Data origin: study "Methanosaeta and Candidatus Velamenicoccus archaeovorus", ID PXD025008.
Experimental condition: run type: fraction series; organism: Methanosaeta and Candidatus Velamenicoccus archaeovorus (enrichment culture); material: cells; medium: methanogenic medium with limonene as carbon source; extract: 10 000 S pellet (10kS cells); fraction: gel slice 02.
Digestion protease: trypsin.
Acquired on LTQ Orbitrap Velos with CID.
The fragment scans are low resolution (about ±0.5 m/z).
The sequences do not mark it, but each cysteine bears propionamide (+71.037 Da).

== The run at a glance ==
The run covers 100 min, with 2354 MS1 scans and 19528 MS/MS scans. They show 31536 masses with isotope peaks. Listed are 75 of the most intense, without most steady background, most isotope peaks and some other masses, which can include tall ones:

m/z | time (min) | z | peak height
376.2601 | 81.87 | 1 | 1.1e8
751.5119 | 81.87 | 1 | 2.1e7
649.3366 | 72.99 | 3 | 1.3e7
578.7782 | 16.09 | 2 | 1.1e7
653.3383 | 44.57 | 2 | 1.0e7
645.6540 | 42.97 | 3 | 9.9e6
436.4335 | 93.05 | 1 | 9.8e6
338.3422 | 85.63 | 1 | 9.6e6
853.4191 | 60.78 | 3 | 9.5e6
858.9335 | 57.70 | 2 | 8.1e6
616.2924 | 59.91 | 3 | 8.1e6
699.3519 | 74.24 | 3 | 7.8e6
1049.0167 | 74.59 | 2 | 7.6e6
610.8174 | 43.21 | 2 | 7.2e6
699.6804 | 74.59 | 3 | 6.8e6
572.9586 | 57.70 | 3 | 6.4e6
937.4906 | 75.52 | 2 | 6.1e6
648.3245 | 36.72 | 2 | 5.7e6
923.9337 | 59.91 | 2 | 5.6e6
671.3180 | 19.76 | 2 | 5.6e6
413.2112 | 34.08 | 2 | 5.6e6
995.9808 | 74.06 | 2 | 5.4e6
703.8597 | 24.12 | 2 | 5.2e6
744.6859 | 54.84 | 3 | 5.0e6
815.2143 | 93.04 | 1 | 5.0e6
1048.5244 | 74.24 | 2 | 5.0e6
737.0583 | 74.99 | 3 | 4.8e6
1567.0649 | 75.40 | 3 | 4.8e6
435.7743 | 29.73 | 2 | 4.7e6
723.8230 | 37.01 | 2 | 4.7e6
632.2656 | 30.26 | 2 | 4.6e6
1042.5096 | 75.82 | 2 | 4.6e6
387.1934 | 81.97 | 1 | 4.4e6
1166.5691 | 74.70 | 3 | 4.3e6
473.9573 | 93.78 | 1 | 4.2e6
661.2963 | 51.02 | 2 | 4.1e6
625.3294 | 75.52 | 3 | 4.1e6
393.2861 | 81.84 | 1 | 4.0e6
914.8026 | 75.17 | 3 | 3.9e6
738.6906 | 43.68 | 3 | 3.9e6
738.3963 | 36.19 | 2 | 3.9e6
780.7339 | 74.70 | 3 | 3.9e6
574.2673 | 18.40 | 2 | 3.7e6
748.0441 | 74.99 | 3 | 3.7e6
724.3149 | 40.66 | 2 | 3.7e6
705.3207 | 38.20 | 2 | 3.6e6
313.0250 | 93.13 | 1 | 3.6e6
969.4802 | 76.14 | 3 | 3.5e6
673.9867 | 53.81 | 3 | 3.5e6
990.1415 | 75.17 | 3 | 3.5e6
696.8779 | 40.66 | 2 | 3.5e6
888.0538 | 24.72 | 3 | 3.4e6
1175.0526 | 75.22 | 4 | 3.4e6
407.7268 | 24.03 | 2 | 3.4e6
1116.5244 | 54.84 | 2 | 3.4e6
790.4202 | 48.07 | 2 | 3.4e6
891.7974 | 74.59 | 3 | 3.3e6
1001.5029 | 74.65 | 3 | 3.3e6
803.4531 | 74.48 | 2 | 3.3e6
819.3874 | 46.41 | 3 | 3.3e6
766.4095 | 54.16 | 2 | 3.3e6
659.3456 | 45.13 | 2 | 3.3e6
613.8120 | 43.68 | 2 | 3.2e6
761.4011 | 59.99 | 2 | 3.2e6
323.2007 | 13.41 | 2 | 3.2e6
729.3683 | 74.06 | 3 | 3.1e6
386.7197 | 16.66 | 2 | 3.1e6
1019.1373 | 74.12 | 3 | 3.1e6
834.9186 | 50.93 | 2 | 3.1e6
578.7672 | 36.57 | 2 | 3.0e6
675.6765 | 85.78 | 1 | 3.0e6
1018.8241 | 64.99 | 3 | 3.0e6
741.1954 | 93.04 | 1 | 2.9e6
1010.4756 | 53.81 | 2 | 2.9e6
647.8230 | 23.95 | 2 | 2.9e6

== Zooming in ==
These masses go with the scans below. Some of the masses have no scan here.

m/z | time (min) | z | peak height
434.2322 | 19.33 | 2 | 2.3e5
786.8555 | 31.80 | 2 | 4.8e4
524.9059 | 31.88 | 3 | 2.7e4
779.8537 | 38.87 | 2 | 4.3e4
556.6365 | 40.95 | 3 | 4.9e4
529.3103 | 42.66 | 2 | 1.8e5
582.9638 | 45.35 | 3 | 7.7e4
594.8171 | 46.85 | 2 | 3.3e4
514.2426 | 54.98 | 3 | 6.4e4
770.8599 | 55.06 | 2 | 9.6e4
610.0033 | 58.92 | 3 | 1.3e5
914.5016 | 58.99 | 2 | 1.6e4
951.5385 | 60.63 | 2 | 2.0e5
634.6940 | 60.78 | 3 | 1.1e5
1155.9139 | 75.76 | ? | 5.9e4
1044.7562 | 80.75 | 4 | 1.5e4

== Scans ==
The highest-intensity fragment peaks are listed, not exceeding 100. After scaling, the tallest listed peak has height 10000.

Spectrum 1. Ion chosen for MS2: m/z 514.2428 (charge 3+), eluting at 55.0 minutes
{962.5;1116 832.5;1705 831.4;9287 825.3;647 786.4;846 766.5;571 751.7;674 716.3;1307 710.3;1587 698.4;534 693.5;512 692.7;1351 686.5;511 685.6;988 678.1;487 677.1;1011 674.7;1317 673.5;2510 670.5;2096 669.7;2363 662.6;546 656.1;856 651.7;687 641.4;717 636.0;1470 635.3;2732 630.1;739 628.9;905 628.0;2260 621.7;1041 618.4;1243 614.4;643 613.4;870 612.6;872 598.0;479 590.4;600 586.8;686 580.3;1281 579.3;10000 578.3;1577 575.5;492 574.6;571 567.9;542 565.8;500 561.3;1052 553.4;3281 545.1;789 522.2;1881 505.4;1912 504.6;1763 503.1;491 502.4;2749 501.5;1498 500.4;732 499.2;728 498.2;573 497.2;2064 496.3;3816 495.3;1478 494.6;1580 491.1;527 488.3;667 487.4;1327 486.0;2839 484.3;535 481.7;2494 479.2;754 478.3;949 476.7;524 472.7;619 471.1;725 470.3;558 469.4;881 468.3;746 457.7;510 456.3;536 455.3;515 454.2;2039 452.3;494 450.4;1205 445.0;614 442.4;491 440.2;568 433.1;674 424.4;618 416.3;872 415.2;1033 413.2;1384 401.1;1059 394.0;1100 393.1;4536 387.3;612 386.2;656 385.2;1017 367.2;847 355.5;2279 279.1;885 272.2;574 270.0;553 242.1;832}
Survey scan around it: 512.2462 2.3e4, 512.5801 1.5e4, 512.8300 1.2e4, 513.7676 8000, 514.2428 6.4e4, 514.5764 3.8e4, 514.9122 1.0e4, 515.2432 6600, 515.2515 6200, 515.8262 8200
Peak assignments: 393.1: y3, 394.0: y3 iso1, 413.2: y7++, 454.2: b5, 455.3: b5 iso1, 481.7: b9++, 494.6: y8++, 522.2: y4, 553.4: b6, 561.3: y5-H2O, 579.3: y5, 580.3: y5 iso1, 618.4: b12++, 698.4: b7-H2O, 710.3: y6, 825.3: y7, 831.4: b8, 832.5: b8 iso1, 962.5: b9
Sequence: TPAAIVYDMGESMR (very high)

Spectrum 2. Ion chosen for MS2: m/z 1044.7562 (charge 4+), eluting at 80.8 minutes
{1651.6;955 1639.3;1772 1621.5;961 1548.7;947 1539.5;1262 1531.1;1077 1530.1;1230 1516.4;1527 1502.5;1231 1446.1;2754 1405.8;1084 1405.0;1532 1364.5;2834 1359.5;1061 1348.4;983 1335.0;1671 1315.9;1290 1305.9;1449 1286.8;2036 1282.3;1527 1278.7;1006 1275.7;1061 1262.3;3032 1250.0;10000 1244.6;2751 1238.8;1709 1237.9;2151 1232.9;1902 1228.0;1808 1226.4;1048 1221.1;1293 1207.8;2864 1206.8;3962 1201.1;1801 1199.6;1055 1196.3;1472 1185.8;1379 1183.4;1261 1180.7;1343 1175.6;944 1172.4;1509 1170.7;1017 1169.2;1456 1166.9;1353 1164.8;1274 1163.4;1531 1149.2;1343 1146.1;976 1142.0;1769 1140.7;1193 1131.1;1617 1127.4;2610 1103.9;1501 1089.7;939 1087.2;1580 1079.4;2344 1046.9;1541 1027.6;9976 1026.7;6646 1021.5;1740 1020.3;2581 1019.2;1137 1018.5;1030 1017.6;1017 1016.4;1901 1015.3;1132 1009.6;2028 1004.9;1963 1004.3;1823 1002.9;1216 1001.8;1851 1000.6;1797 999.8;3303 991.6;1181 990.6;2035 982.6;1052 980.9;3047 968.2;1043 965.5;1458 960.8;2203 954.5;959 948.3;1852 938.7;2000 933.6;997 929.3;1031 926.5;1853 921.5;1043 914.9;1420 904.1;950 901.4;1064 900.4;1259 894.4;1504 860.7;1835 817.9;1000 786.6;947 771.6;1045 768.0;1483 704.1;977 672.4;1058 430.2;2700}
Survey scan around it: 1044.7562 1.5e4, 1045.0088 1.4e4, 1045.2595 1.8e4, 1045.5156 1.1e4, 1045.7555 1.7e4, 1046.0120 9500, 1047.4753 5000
Peak assignments: -
Sequence: unknown

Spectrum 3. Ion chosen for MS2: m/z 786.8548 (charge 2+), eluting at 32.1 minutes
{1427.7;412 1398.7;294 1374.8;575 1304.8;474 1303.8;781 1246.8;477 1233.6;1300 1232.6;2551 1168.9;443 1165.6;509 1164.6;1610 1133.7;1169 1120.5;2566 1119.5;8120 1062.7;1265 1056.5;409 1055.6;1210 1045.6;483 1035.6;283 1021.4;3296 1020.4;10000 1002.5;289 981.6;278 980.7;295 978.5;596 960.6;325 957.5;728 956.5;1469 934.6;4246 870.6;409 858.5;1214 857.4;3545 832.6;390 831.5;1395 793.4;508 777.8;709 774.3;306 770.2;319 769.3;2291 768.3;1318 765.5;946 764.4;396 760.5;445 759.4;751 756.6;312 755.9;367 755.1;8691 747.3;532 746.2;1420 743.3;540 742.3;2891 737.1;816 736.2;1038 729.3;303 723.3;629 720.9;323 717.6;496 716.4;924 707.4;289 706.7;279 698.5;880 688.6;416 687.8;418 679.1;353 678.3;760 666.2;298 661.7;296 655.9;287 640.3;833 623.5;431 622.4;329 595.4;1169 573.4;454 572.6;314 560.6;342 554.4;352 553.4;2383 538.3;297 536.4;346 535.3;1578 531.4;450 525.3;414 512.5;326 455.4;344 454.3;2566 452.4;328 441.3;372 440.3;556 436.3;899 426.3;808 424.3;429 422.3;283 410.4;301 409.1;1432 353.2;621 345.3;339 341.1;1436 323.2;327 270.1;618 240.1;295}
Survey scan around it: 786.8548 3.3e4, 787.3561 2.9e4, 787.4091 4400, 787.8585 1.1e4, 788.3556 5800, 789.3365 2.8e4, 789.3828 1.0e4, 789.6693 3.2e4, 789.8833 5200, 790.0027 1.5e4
Relative to scan 1, this peptide measures about 31.99 Da heavier. The peaks in common include that scan's b5, b6 and b8. Shifted by that mass: that scan's y6 to 742.3, y7 to 857.4.
Peak assignments: 270.1: b3, 323.2: b4-H2O, 341.1: b4, 409.1: y3, 426.3: a5, 436.3: b5-H2O, 454.3: b5, 455.4: b5 iso1, 525.3: a6, 535.3: b6-H2O, 538.3: y4, 553.4: b6, 554.4: b6 iso1, 595.4: y5, 687.8: y12++, 698.5: b7-H2O, 716.4: b7, 717.6: b7 iso1, 736.2: y13++, 742.3: y6, 743.3: y6 iso1, 831.5: b8, 832.6: b8 iso1, 857.4: y7, 858.5: y7 iso1, 978.5: b9, 1002.5: y8-H2O, 1020.4: y8, 1021.4: y8 iso1, 1035.6: b10, 1119.5: y9, 1120.5: y9 iso1, 1164.6: b11, 1165.6: b11 iso1, 1232.6: y10, 1374.8: y12, 1398.7: b13
Sequence: TPAAIVYDM(ox)GESM(ox)R (very high)

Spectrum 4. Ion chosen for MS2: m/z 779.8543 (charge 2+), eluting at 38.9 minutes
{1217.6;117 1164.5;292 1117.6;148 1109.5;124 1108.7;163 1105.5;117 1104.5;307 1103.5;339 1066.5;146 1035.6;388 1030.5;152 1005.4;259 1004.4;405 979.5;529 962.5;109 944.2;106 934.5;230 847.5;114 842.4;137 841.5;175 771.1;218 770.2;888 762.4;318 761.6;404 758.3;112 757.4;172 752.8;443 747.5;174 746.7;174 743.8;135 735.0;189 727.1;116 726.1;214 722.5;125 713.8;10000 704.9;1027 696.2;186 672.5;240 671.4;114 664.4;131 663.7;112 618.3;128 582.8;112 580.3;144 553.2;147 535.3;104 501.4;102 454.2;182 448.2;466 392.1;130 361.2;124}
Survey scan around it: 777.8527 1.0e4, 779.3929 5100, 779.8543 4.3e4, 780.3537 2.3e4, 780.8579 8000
Peak assignments: 770.2: prec-H2O++, 1004.4: y8, 1005.4: y8 iso1, 1035.6: b10, 1103.5: y9, 1164.5: b11
Sequence: TPAAIVYDM(ox)GESMR selected as M+2 (very low); alternatively TPAAIVYDMGESM(ox)R selected as M+2 (very low)
Localization is not certain.

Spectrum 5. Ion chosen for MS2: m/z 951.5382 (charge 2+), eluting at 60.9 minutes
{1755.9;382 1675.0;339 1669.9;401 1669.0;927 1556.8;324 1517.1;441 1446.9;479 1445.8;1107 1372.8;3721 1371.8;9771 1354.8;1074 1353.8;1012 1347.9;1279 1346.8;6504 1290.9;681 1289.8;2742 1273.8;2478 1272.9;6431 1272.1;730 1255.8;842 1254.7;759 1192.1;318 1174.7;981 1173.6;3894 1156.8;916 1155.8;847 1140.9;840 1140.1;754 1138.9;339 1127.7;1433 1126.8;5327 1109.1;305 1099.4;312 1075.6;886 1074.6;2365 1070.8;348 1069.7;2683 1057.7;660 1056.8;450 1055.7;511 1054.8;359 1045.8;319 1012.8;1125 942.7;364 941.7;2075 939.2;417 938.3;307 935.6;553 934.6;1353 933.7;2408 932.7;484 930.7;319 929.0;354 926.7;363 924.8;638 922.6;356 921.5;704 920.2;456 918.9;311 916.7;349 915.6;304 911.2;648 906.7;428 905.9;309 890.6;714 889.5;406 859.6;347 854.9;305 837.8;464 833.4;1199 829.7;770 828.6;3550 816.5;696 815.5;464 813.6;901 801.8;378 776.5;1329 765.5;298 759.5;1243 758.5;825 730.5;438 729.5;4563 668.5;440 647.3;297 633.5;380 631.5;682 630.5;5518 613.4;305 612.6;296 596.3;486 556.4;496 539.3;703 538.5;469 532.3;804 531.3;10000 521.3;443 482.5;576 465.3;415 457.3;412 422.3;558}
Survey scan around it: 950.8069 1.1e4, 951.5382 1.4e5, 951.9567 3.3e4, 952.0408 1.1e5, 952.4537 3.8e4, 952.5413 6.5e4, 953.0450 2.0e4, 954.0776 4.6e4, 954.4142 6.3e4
Peak assignments: 457.3: b5, 531.3: y5, 532.3: y5 iso1, 538.5: b6-H2O, 539.3: b6-NH3, 556.4: b6, 596.3: b7-NH3, 630.5: y6, 631.5: y6 iso1, 729.5: y7, 730.5: y7 iso1, 758.5: b8-H2O, 776.5: b8, 815.5: b9-H2O, 816.5: b9-NH3, 828.6: y8, 829.7: y8 iso1, 833.4: b9, 890.6: b10, 941.7: y9, 1012.8: y10, 1069.7: y11, 1070.8: y11 iso1, 1074.6: b12, 1075.6: b12 iso1, 1126.8: y12, 1127.7: y12 iso1, 1155.8: b13-H2O, 1173.6: b13, 1174.7: b13 iso1, 1254.7: b14-H2O, 1255.8: b14-NH3, 1272.9: b14, 1273.8: b14 iso1, 1289.8: y13, 1290.9: y13 iso1, 1346.8: y14, 1347.9: y14 iso1, 1353.8: b15-H2O, 1354.8: b15-NH3, 1371.8: b15, 1372.8: b15 iso1, 1445.8: y15, 1446.9: y15 iso1, 1517.1: y16, 1669.0: b18, 1669.9: b18 iso1, 1675.0: y18, 1755.9: b19
Sequence: NISAAVGYGGALVVVPSISK (very high)

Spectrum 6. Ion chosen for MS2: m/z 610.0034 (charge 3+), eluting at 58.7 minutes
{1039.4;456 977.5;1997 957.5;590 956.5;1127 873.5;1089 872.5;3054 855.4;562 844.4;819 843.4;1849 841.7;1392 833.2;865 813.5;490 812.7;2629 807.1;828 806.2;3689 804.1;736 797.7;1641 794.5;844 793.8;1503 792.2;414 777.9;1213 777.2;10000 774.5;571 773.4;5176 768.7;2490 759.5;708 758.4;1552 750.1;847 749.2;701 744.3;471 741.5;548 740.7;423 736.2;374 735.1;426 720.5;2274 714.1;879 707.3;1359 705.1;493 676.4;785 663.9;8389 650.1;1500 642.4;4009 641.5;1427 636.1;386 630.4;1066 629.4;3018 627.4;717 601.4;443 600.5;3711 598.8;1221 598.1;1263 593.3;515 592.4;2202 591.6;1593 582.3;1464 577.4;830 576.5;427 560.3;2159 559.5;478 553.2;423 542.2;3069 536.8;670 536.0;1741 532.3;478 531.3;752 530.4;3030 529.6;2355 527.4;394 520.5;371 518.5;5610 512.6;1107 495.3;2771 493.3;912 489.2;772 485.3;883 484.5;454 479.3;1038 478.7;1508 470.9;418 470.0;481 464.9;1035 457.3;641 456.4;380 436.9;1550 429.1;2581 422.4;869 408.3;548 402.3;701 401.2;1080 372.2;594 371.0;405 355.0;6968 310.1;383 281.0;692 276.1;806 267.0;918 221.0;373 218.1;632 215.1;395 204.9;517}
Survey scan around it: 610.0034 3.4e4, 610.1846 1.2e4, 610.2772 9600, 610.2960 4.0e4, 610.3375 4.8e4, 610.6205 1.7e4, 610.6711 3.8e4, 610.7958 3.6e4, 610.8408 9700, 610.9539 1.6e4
Peak assignments: 218.1: y2, 276.1: b3, 422.4: b8++, 436.9: y8++, 478.7: b9++, 493.3: y9++, 518.5: y14+++, 530.4: y5, 531.3: y5 iso1, 536.0: b10++, 542.2: y15+++, 600.5: y11++ or b11++, 629.4: y6, 630.4: y6 iso1, 650.1: b12++, 714.1: b13++, 758.4: y7, 759.5: y7 iso1, 777.2: y14++, 806.2: b15++, 812.7: y15++, 841.7: b16++, 843.4: b8, 844.4: b8 iso1, 872.5: y8, 873.5: y8 iso1, 956.5: b9, 957.5: b9 iso1
Sequence: GFAPQKDVLNEVQALAK (very high)

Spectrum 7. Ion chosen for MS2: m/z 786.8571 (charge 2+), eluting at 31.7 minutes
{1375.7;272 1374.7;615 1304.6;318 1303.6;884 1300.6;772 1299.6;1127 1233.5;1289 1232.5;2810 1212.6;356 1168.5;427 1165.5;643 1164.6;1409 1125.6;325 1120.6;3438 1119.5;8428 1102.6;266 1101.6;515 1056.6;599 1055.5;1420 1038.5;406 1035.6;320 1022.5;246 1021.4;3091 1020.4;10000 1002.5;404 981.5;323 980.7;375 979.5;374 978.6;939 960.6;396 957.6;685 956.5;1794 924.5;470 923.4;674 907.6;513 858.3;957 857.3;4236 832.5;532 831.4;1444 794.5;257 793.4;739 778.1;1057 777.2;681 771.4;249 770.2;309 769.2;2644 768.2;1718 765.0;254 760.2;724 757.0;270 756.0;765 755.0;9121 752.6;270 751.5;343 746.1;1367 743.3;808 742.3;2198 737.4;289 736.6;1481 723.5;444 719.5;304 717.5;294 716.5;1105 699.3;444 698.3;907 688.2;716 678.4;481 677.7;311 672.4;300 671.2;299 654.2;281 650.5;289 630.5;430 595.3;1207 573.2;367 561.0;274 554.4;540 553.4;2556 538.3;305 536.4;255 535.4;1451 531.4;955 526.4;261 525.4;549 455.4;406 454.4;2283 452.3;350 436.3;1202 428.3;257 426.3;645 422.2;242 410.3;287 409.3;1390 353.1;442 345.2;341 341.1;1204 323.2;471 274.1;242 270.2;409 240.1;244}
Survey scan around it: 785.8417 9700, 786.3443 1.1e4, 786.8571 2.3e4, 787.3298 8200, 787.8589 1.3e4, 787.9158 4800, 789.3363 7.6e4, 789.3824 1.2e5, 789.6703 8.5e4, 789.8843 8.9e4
Same precursor as scan 3 and at about the same time. The peaks in common include scan 3's y5, y6, y7, y8, y9, y10, y12 and y13++.
Peak assignments: 270.2: b3, 323.2: b4-H2O, 341.1: b4, 409.3: y3, 410.3: y3 iso1, 426.3: a5, 436.3: b5-H2O, 454.4: b5, 455.4: b5 iso1, 525.4: a6, 535.4: b6-H2O, 538.3: y4, 553.4: b6, 554.4: b6 iso1, 595.3: y5, 716.5: b7, 717.5: b7 iso1, 736.6: y13++, 742.3: y6, 743.3: y6 iso1, 778.1: prec-H2O++, 831.4: b8, 832.5: b8 iso1, 857.3: y7, 858.3: y7 iso1, 960.6: b9-H2O, 978.6: b9, 979.5: b9 iso1, 1020.4: y8, 1021.4: y8 iso1, 1035.6: b10, 1101.6: y9-H2O, 1102.6: y9-H2O iso1, 1119.5: y9, 1120.6: y9 iso1, 1164.6: b11, 1165.5: b11 iso1, 1232.5: y10, 1233.5: y10 iso1, 1303.6: y11, 1304.6: y11 iso1, 1374.7: y12, 1375.7: y12 iso1
Sequence: TPAAIVYDM(ox)GESM(ox)R (very high)

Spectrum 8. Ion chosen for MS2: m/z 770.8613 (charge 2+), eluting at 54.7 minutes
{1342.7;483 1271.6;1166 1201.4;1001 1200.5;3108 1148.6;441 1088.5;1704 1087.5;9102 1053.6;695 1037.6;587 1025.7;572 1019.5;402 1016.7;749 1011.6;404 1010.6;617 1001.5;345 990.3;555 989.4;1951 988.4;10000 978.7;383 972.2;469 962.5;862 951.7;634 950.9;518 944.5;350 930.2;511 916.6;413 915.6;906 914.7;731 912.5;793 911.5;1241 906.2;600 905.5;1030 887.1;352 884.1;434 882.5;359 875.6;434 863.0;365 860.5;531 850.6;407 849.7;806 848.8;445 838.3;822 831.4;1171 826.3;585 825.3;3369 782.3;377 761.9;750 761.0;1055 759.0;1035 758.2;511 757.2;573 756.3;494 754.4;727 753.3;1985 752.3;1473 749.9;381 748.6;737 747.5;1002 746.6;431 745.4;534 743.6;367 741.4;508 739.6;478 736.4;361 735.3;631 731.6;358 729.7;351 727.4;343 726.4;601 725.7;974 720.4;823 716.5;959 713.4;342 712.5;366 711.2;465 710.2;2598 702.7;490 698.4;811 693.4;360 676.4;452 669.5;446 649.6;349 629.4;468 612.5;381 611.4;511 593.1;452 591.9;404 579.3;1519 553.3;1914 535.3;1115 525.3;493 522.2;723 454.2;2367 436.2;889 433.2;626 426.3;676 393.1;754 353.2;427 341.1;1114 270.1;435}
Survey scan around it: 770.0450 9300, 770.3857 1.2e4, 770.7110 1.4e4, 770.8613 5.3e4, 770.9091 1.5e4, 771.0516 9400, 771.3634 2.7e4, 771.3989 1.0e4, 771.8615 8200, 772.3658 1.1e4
Same neutral mass as scan 1, at another charge and at about the same time. Shared peaks include that scan's b6, b8, b9, y3, y4, y5, y6 and y7.
Peak assignments: 270.1: b3, 341.1: b4, 393.1: y3, 426.3: a5, 436.2: b5-H2O, 454.2: b5, 522.2: y4, 525.3: a6, 535.3: b6-H2O, 553.3: b6, 579.3: y5, 698.4: b7-H2O, 710.2: y6, 711.2: y6 iso1, 716.5: b7, 720.4: y13++, 825.3: y7, 826.3: y7 iso1, 831.4: b8, 944.5: b9-H2O, 962.5: b9, 988.4: y8, 989.4: y8 iso1, 1001.5: b10-H2O, 1019.5: b10, 1087.5: y9, 1088.5: y9 iso1, 1148.6: b11, 1200.5: y10, 1201.4: y10 iso1, 1271.6: y11, 1342.7: y12
Sequence: TPAAIVYDMGESMR (very high)

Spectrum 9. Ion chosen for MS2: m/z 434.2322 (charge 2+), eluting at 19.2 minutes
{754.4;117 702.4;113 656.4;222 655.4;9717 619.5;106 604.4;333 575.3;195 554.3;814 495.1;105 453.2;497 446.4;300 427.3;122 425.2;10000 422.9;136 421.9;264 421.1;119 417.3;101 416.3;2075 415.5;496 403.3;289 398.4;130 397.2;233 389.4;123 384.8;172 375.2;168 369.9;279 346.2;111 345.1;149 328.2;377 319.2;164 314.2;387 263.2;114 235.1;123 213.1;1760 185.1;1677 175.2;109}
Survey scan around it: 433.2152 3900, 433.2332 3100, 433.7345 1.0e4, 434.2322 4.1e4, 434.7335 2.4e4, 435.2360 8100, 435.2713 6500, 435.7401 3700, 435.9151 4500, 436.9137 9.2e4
Peak assignments: 185.1: a2, 213.1: b2, 314.2: b3, 328.2: y5++, 397.2: b4-H2O, 415.5: b4, 425.2: prec-H2O++, 453.2: y3, 554.3: y4, 655.4: y5, 656.4: y5 iso1
Sequence: LVTTYDR (very high)

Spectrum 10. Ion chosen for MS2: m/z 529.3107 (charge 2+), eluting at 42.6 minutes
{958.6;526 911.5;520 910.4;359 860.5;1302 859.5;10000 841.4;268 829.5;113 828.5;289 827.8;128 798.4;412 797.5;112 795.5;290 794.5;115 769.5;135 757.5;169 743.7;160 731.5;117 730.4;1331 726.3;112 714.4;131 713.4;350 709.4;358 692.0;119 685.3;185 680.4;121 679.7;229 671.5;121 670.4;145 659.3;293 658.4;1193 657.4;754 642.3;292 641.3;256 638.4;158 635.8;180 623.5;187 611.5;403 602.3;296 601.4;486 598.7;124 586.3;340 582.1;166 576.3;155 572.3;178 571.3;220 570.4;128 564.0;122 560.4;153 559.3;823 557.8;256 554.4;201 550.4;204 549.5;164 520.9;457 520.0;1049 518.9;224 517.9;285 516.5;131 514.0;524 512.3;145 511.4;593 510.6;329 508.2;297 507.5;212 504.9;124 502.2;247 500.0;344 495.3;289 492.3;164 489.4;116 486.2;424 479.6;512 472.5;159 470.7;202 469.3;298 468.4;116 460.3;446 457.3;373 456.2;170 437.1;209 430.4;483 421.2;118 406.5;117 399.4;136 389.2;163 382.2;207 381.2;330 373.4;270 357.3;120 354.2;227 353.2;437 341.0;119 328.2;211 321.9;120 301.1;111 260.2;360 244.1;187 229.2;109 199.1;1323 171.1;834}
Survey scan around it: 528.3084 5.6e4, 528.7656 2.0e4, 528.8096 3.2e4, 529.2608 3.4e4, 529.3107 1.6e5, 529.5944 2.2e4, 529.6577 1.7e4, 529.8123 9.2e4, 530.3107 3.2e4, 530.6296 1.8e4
Peak assignments: 171.1: a2, 199.1: b2, 260.2: y2, 328.2: b3, 373.4: y3, 457.3: b4, 520.0: prec-H2O++, 601.4: y5, 713.4: y6-NH3, 714.4: y6-NH3 iso1, 730.4: y6, 731.5: y6 iso1, 798.4: b7, 841.4: y7-H2O, 859.5: y7, 860.5: y7 iso1, 911.5: b8, 958.6: y8
Sequence: VVEEDLILK (very high)

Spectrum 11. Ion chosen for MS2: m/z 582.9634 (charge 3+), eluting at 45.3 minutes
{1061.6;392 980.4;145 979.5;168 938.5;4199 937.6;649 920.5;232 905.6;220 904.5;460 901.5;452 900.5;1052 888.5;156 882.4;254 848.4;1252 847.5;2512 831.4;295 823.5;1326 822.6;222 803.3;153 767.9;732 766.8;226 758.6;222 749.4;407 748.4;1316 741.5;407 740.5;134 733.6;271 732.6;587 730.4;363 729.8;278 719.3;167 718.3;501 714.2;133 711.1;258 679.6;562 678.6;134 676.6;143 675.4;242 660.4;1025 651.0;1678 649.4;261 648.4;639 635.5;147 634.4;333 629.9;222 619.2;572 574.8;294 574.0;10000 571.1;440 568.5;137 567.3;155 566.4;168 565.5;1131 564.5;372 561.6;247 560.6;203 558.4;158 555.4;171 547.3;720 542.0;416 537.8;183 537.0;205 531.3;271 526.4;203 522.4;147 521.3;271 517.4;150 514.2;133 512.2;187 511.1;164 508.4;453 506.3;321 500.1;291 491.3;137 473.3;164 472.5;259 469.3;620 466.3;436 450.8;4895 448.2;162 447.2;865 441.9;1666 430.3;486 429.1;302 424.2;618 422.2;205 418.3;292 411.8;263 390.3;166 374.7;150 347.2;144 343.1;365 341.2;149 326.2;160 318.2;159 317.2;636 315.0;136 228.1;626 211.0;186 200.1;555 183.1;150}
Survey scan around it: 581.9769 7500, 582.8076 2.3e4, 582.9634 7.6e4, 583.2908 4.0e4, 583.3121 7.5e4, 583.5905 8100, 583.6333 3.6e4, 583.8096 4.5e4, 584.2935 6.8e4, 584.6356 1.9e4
Peak assignments: 430.3: y5-NH3, 441.9: y10-H2O++, 447.2: y5, 448.2: y5 iso1, 450.8: y10++, 508.4: b10++, 651.0: b13++, 675.4: y7, 748.4: b7, 749.4: b7 iso1, 847.5: b8, 848.4: b8 iso1, 900.5: y10, 901.5: y10 iso1
Sequence: HIGPDLDVPAGDIGTGGR (very high)

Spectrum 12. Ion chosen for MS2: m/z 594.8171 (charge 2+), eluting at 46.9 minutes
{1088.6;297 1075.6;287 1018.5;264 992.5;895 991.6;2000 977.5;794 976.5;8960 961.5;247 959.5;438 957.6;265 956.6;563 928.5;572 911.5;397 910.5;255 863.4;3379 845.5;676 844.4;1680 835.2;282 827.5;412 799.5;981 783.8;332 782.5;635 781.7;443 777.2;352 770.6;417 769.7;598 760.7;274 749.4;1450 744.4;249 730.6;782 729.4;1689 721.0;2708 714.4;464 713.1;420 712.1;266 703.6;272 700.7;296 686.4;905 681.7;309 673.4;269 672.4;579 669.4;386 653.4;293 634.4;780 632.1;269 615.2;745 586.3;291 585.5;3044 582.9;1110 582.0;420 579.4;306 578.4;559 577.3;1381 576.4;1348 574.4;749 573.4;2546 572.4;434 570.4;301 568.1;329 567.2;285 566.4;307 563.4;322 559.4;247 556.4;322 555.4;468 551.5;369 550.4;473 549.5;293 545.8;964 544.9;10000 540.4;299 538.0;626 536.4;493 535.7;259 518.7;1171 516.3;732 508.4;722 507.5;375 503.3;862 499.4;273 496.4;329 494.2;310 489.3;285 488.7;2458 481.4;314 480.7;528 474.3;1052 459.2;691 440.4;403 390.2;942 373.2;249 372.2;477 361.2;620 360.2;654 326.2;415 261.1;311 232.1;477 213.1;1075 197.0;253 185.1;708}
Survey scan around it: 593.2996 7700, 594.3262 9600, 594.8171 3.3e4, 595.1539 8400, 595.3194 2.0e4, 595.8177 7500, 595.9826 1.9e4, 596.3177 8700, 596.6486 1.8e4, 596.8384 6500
Peak assignments: 185.1: a2, 213.1: b2, 261.1: y2, 326.2: b3, 372.2: y3-H2O, 390.2: y3, 440.4: b4, 488.7: y8++, 503.3: y4, 555.4: b5, 585.5: prec-H2O++, 634.4: y5, 669.4: b6-NH3, 686.4: b6, 749.4: y6, 782.5: b7-NH3, 799.5: b7, 863.4: y7, 910.5: b8-H2O, 911.5: b8-NH3, 928.5: b8, 959.5: y8-NH3, 976.5: y8, 977.5: y8 iso1, 1075.6: y9
Sequence: LVINDMIENK (very high)

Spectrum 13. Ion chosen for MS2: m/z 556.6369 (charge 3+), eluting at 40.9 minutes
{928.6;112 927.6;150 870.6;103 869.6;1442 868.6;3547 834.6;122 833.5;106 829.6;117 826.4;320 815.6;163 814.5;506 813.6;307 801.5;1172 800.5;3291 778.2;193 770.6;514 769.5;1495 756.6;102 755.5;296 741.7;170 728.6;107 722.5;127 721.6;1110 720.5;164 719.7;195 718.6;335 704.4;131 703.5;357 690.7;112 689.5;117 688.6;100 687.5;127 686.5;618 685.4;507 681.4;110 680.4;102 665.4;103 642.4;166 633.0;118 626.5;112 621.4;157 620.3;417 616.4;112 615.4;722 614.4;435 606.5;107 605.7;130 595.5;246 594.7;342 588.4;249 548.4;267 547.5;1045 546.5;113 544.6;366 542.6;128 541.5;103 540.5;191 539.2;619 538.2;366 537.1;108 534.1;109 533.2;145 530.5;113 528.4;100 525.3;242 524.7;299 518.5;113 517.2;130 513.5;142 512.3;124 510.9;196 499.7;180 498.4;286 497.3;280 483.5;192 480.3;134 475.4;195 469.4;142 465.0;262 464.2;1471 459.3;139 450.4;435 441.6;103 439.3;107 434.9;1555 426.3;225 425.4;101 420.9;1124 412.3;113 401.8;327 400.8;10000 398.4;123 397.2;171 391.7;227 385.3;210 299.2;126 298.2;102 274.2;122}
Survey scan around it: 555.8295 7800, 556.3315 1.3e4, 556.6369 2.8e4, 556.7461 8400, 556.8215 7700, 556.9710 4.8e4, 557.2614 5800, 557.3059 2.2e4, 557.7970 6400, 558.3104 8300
Peak assignments: 385.3: b7++, 400.8: y7++, 434.9: b8++, 450.4: y8++, 588.4: y5, 685.4: y6-H2O, 703.5: y6, 704.4: y6 iso1, 721.6: y13++, 769.5: b7, 770.6: b7 iso1, 800.5: y7, 801.5: y7 iso1, 868.6: b8, 869.6: b8 iso1
Sequence: LLGKEDIVPDEANVR (very high)

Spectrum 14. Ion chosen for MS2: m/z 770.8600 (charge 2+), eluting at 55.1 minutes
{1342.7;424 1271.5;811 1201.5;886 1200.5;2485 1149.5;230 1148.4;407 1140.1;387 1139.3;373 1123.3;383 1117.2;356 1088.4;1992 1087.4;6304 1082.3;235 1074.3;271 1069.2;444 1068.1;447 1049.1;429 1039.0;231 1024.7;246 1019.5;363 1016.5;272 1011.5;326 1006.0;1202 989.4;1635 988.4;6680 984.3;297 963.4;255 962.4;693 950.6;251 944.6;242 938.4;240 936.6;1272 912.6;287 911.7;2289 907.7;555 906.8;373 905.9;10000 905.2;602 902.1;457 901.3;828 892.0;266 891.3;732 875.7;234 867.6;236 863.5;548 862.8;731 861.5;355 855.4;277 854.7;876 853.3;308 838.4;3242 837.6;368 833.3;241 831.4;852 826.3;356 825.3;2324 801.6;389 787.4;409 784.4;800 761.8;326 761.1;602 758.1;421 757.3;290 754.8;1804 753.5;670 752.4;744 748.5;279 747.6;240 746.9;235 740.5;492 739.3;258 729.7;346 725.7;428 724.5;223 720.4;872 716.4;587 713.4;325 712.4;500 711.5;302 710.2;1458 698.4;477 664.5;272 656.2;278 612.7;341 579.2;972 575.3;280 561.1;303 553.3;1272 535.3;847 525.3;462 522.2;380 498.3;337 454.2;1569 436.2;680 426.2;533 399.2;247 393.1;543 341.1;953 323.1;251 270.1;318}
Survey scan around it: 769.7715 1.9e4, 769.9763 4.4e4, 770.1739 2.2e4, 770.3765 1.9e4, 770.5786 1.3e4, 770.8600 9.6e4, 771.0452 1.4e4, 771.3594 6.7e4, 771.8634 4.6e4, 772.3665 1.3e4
Same neutral mass as scan 1, in a different charge state and at about the same time. The peaks in common include scan 1's b6, b8, b9, y3, y4, y5, y6 and y7.
Peak assignments: 270.1: b3, 323.1: b4-H2O, 341.1: b4, 393.1: y3, 426.2: a5, 436.2: b5-H2O, 454.2: b5, 522.2: y4, 525.3: a6, 535.3: b6-H2O, 553.3: b6, 579.2: y5, 698.4: b7-H2O, 710.2: y6, 716.4: b7, 720.4: y13++, 825.3: y7, 826.3: y7 iso1, 831.4: b8, 962.4: b9, 963.4: b9 iso1, 988.4: y8, 989.4: y8 iso1, 1019.5: b10, 1087.4: y9, 1088.4: y9 iso1, 1148.4: b11, 1149.5: b11 iso1, 1200.5: y10, 1201.5: y10 iso1, 1271.5: y11, 1342.7: y12
Sequence: TPAAIVYDMGESMR (very high)

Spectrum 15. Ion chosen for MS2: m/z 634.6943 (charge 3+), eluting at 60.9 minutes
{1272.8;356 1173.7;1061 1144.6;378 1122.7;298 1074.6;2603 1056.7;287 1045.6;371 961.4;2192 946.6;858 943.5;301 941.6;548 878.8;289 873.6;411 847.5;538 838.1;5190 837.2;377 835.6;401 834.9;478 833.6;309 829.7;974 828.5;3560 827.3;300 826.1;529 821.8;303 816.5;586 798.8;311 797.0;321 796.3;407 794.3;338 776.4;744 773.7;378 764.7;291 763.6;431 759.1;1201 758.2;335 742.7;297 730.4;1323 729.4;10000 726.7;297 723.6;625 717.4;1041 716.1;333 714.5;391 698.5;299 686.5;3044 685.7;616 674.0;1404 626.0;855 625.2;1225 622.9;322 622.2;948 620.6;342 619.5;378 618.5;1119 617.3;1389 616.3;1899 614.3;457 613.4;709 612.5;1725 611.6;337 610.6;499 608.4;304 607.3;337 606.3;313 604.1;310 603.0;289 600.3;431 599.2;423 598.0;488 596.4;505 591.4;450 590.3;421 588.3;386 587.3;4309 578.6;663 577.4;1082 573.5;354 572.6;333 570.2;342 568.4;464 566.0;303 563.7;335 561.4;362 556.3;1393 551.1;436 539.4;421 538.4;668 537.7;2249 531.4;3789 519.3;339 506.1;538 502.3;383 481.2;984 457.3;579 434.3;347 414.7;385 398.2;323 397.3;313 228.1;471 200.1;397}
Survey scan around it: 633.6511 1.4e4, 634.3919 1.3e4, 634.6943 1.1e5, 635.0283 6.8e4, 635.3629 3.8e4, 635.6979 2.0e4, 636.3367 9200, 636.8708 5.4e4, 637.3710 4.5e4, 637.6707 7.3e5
Same neutral mass as scan 5, in a different charge state and at about the same time. The peaks in common include that scan's b9, b12, b13, b14, y5, y7, y8 and y9.
Peak assignments: 200.1: a2, 228.1: b2, 434.3: y4, 457.3: b5, 481.2: b11++, 531.4: y5, 537.7: b12++, 556.3: b6, 587.3: b13++, 612.5: y6-H2O, 674.0: y14++, 686.5: b15++, 729.4: y7, 730.4: y7 iso1, 759.1: y16++, 776.4: b8, 828.5: y8, 829.7: y8 iso1, 833.6: b9, 838.1: y18++, 941.6: y9, 943.5: b11-H2O, 961.4: b11, 1074.6: b12, 1173.7: b13, 1272.8: b14
Sequence: NISAAVGYGGALVVVPSISK (very high)

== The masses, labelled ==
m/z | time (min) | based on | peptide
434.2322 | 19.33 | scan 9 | LVTTYDR
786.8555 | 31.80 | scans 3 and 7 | TPAAIVYDM(ox)GESM(ox)R
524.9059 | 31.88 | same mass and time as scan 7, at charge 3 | TPAAIVYDM(ox)GESM(ox)R
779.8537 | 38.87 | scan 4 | TPAAIVYDM(ox)GESMR selected as M+2 (only a guess)
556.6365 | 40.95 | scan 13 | LLGKEDIVPDEANVR
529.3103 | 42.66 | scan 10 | VVEEDLILK
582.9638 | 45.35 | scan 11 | HIGPDLDVPAGDIGTGGR
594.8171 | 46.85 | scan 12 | LVINDMIENK
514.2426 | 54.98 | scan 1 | TPAAIVYDMGESMR
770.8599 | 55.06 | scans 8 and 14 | TPAAIVYDMGESMR
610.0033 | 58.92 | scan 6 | GFAPQKDVLNEVQALAK
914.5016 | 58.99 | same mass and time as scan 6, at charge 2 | GFAPQKDVLNEVQALAK
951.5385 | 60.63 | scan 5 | NISAAVGYGGALVVVPSISK
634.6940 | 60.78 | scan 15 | NISAAVGYGGALVVVPSISK
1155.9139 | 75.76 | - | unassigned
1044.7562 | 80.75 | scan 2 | unassigned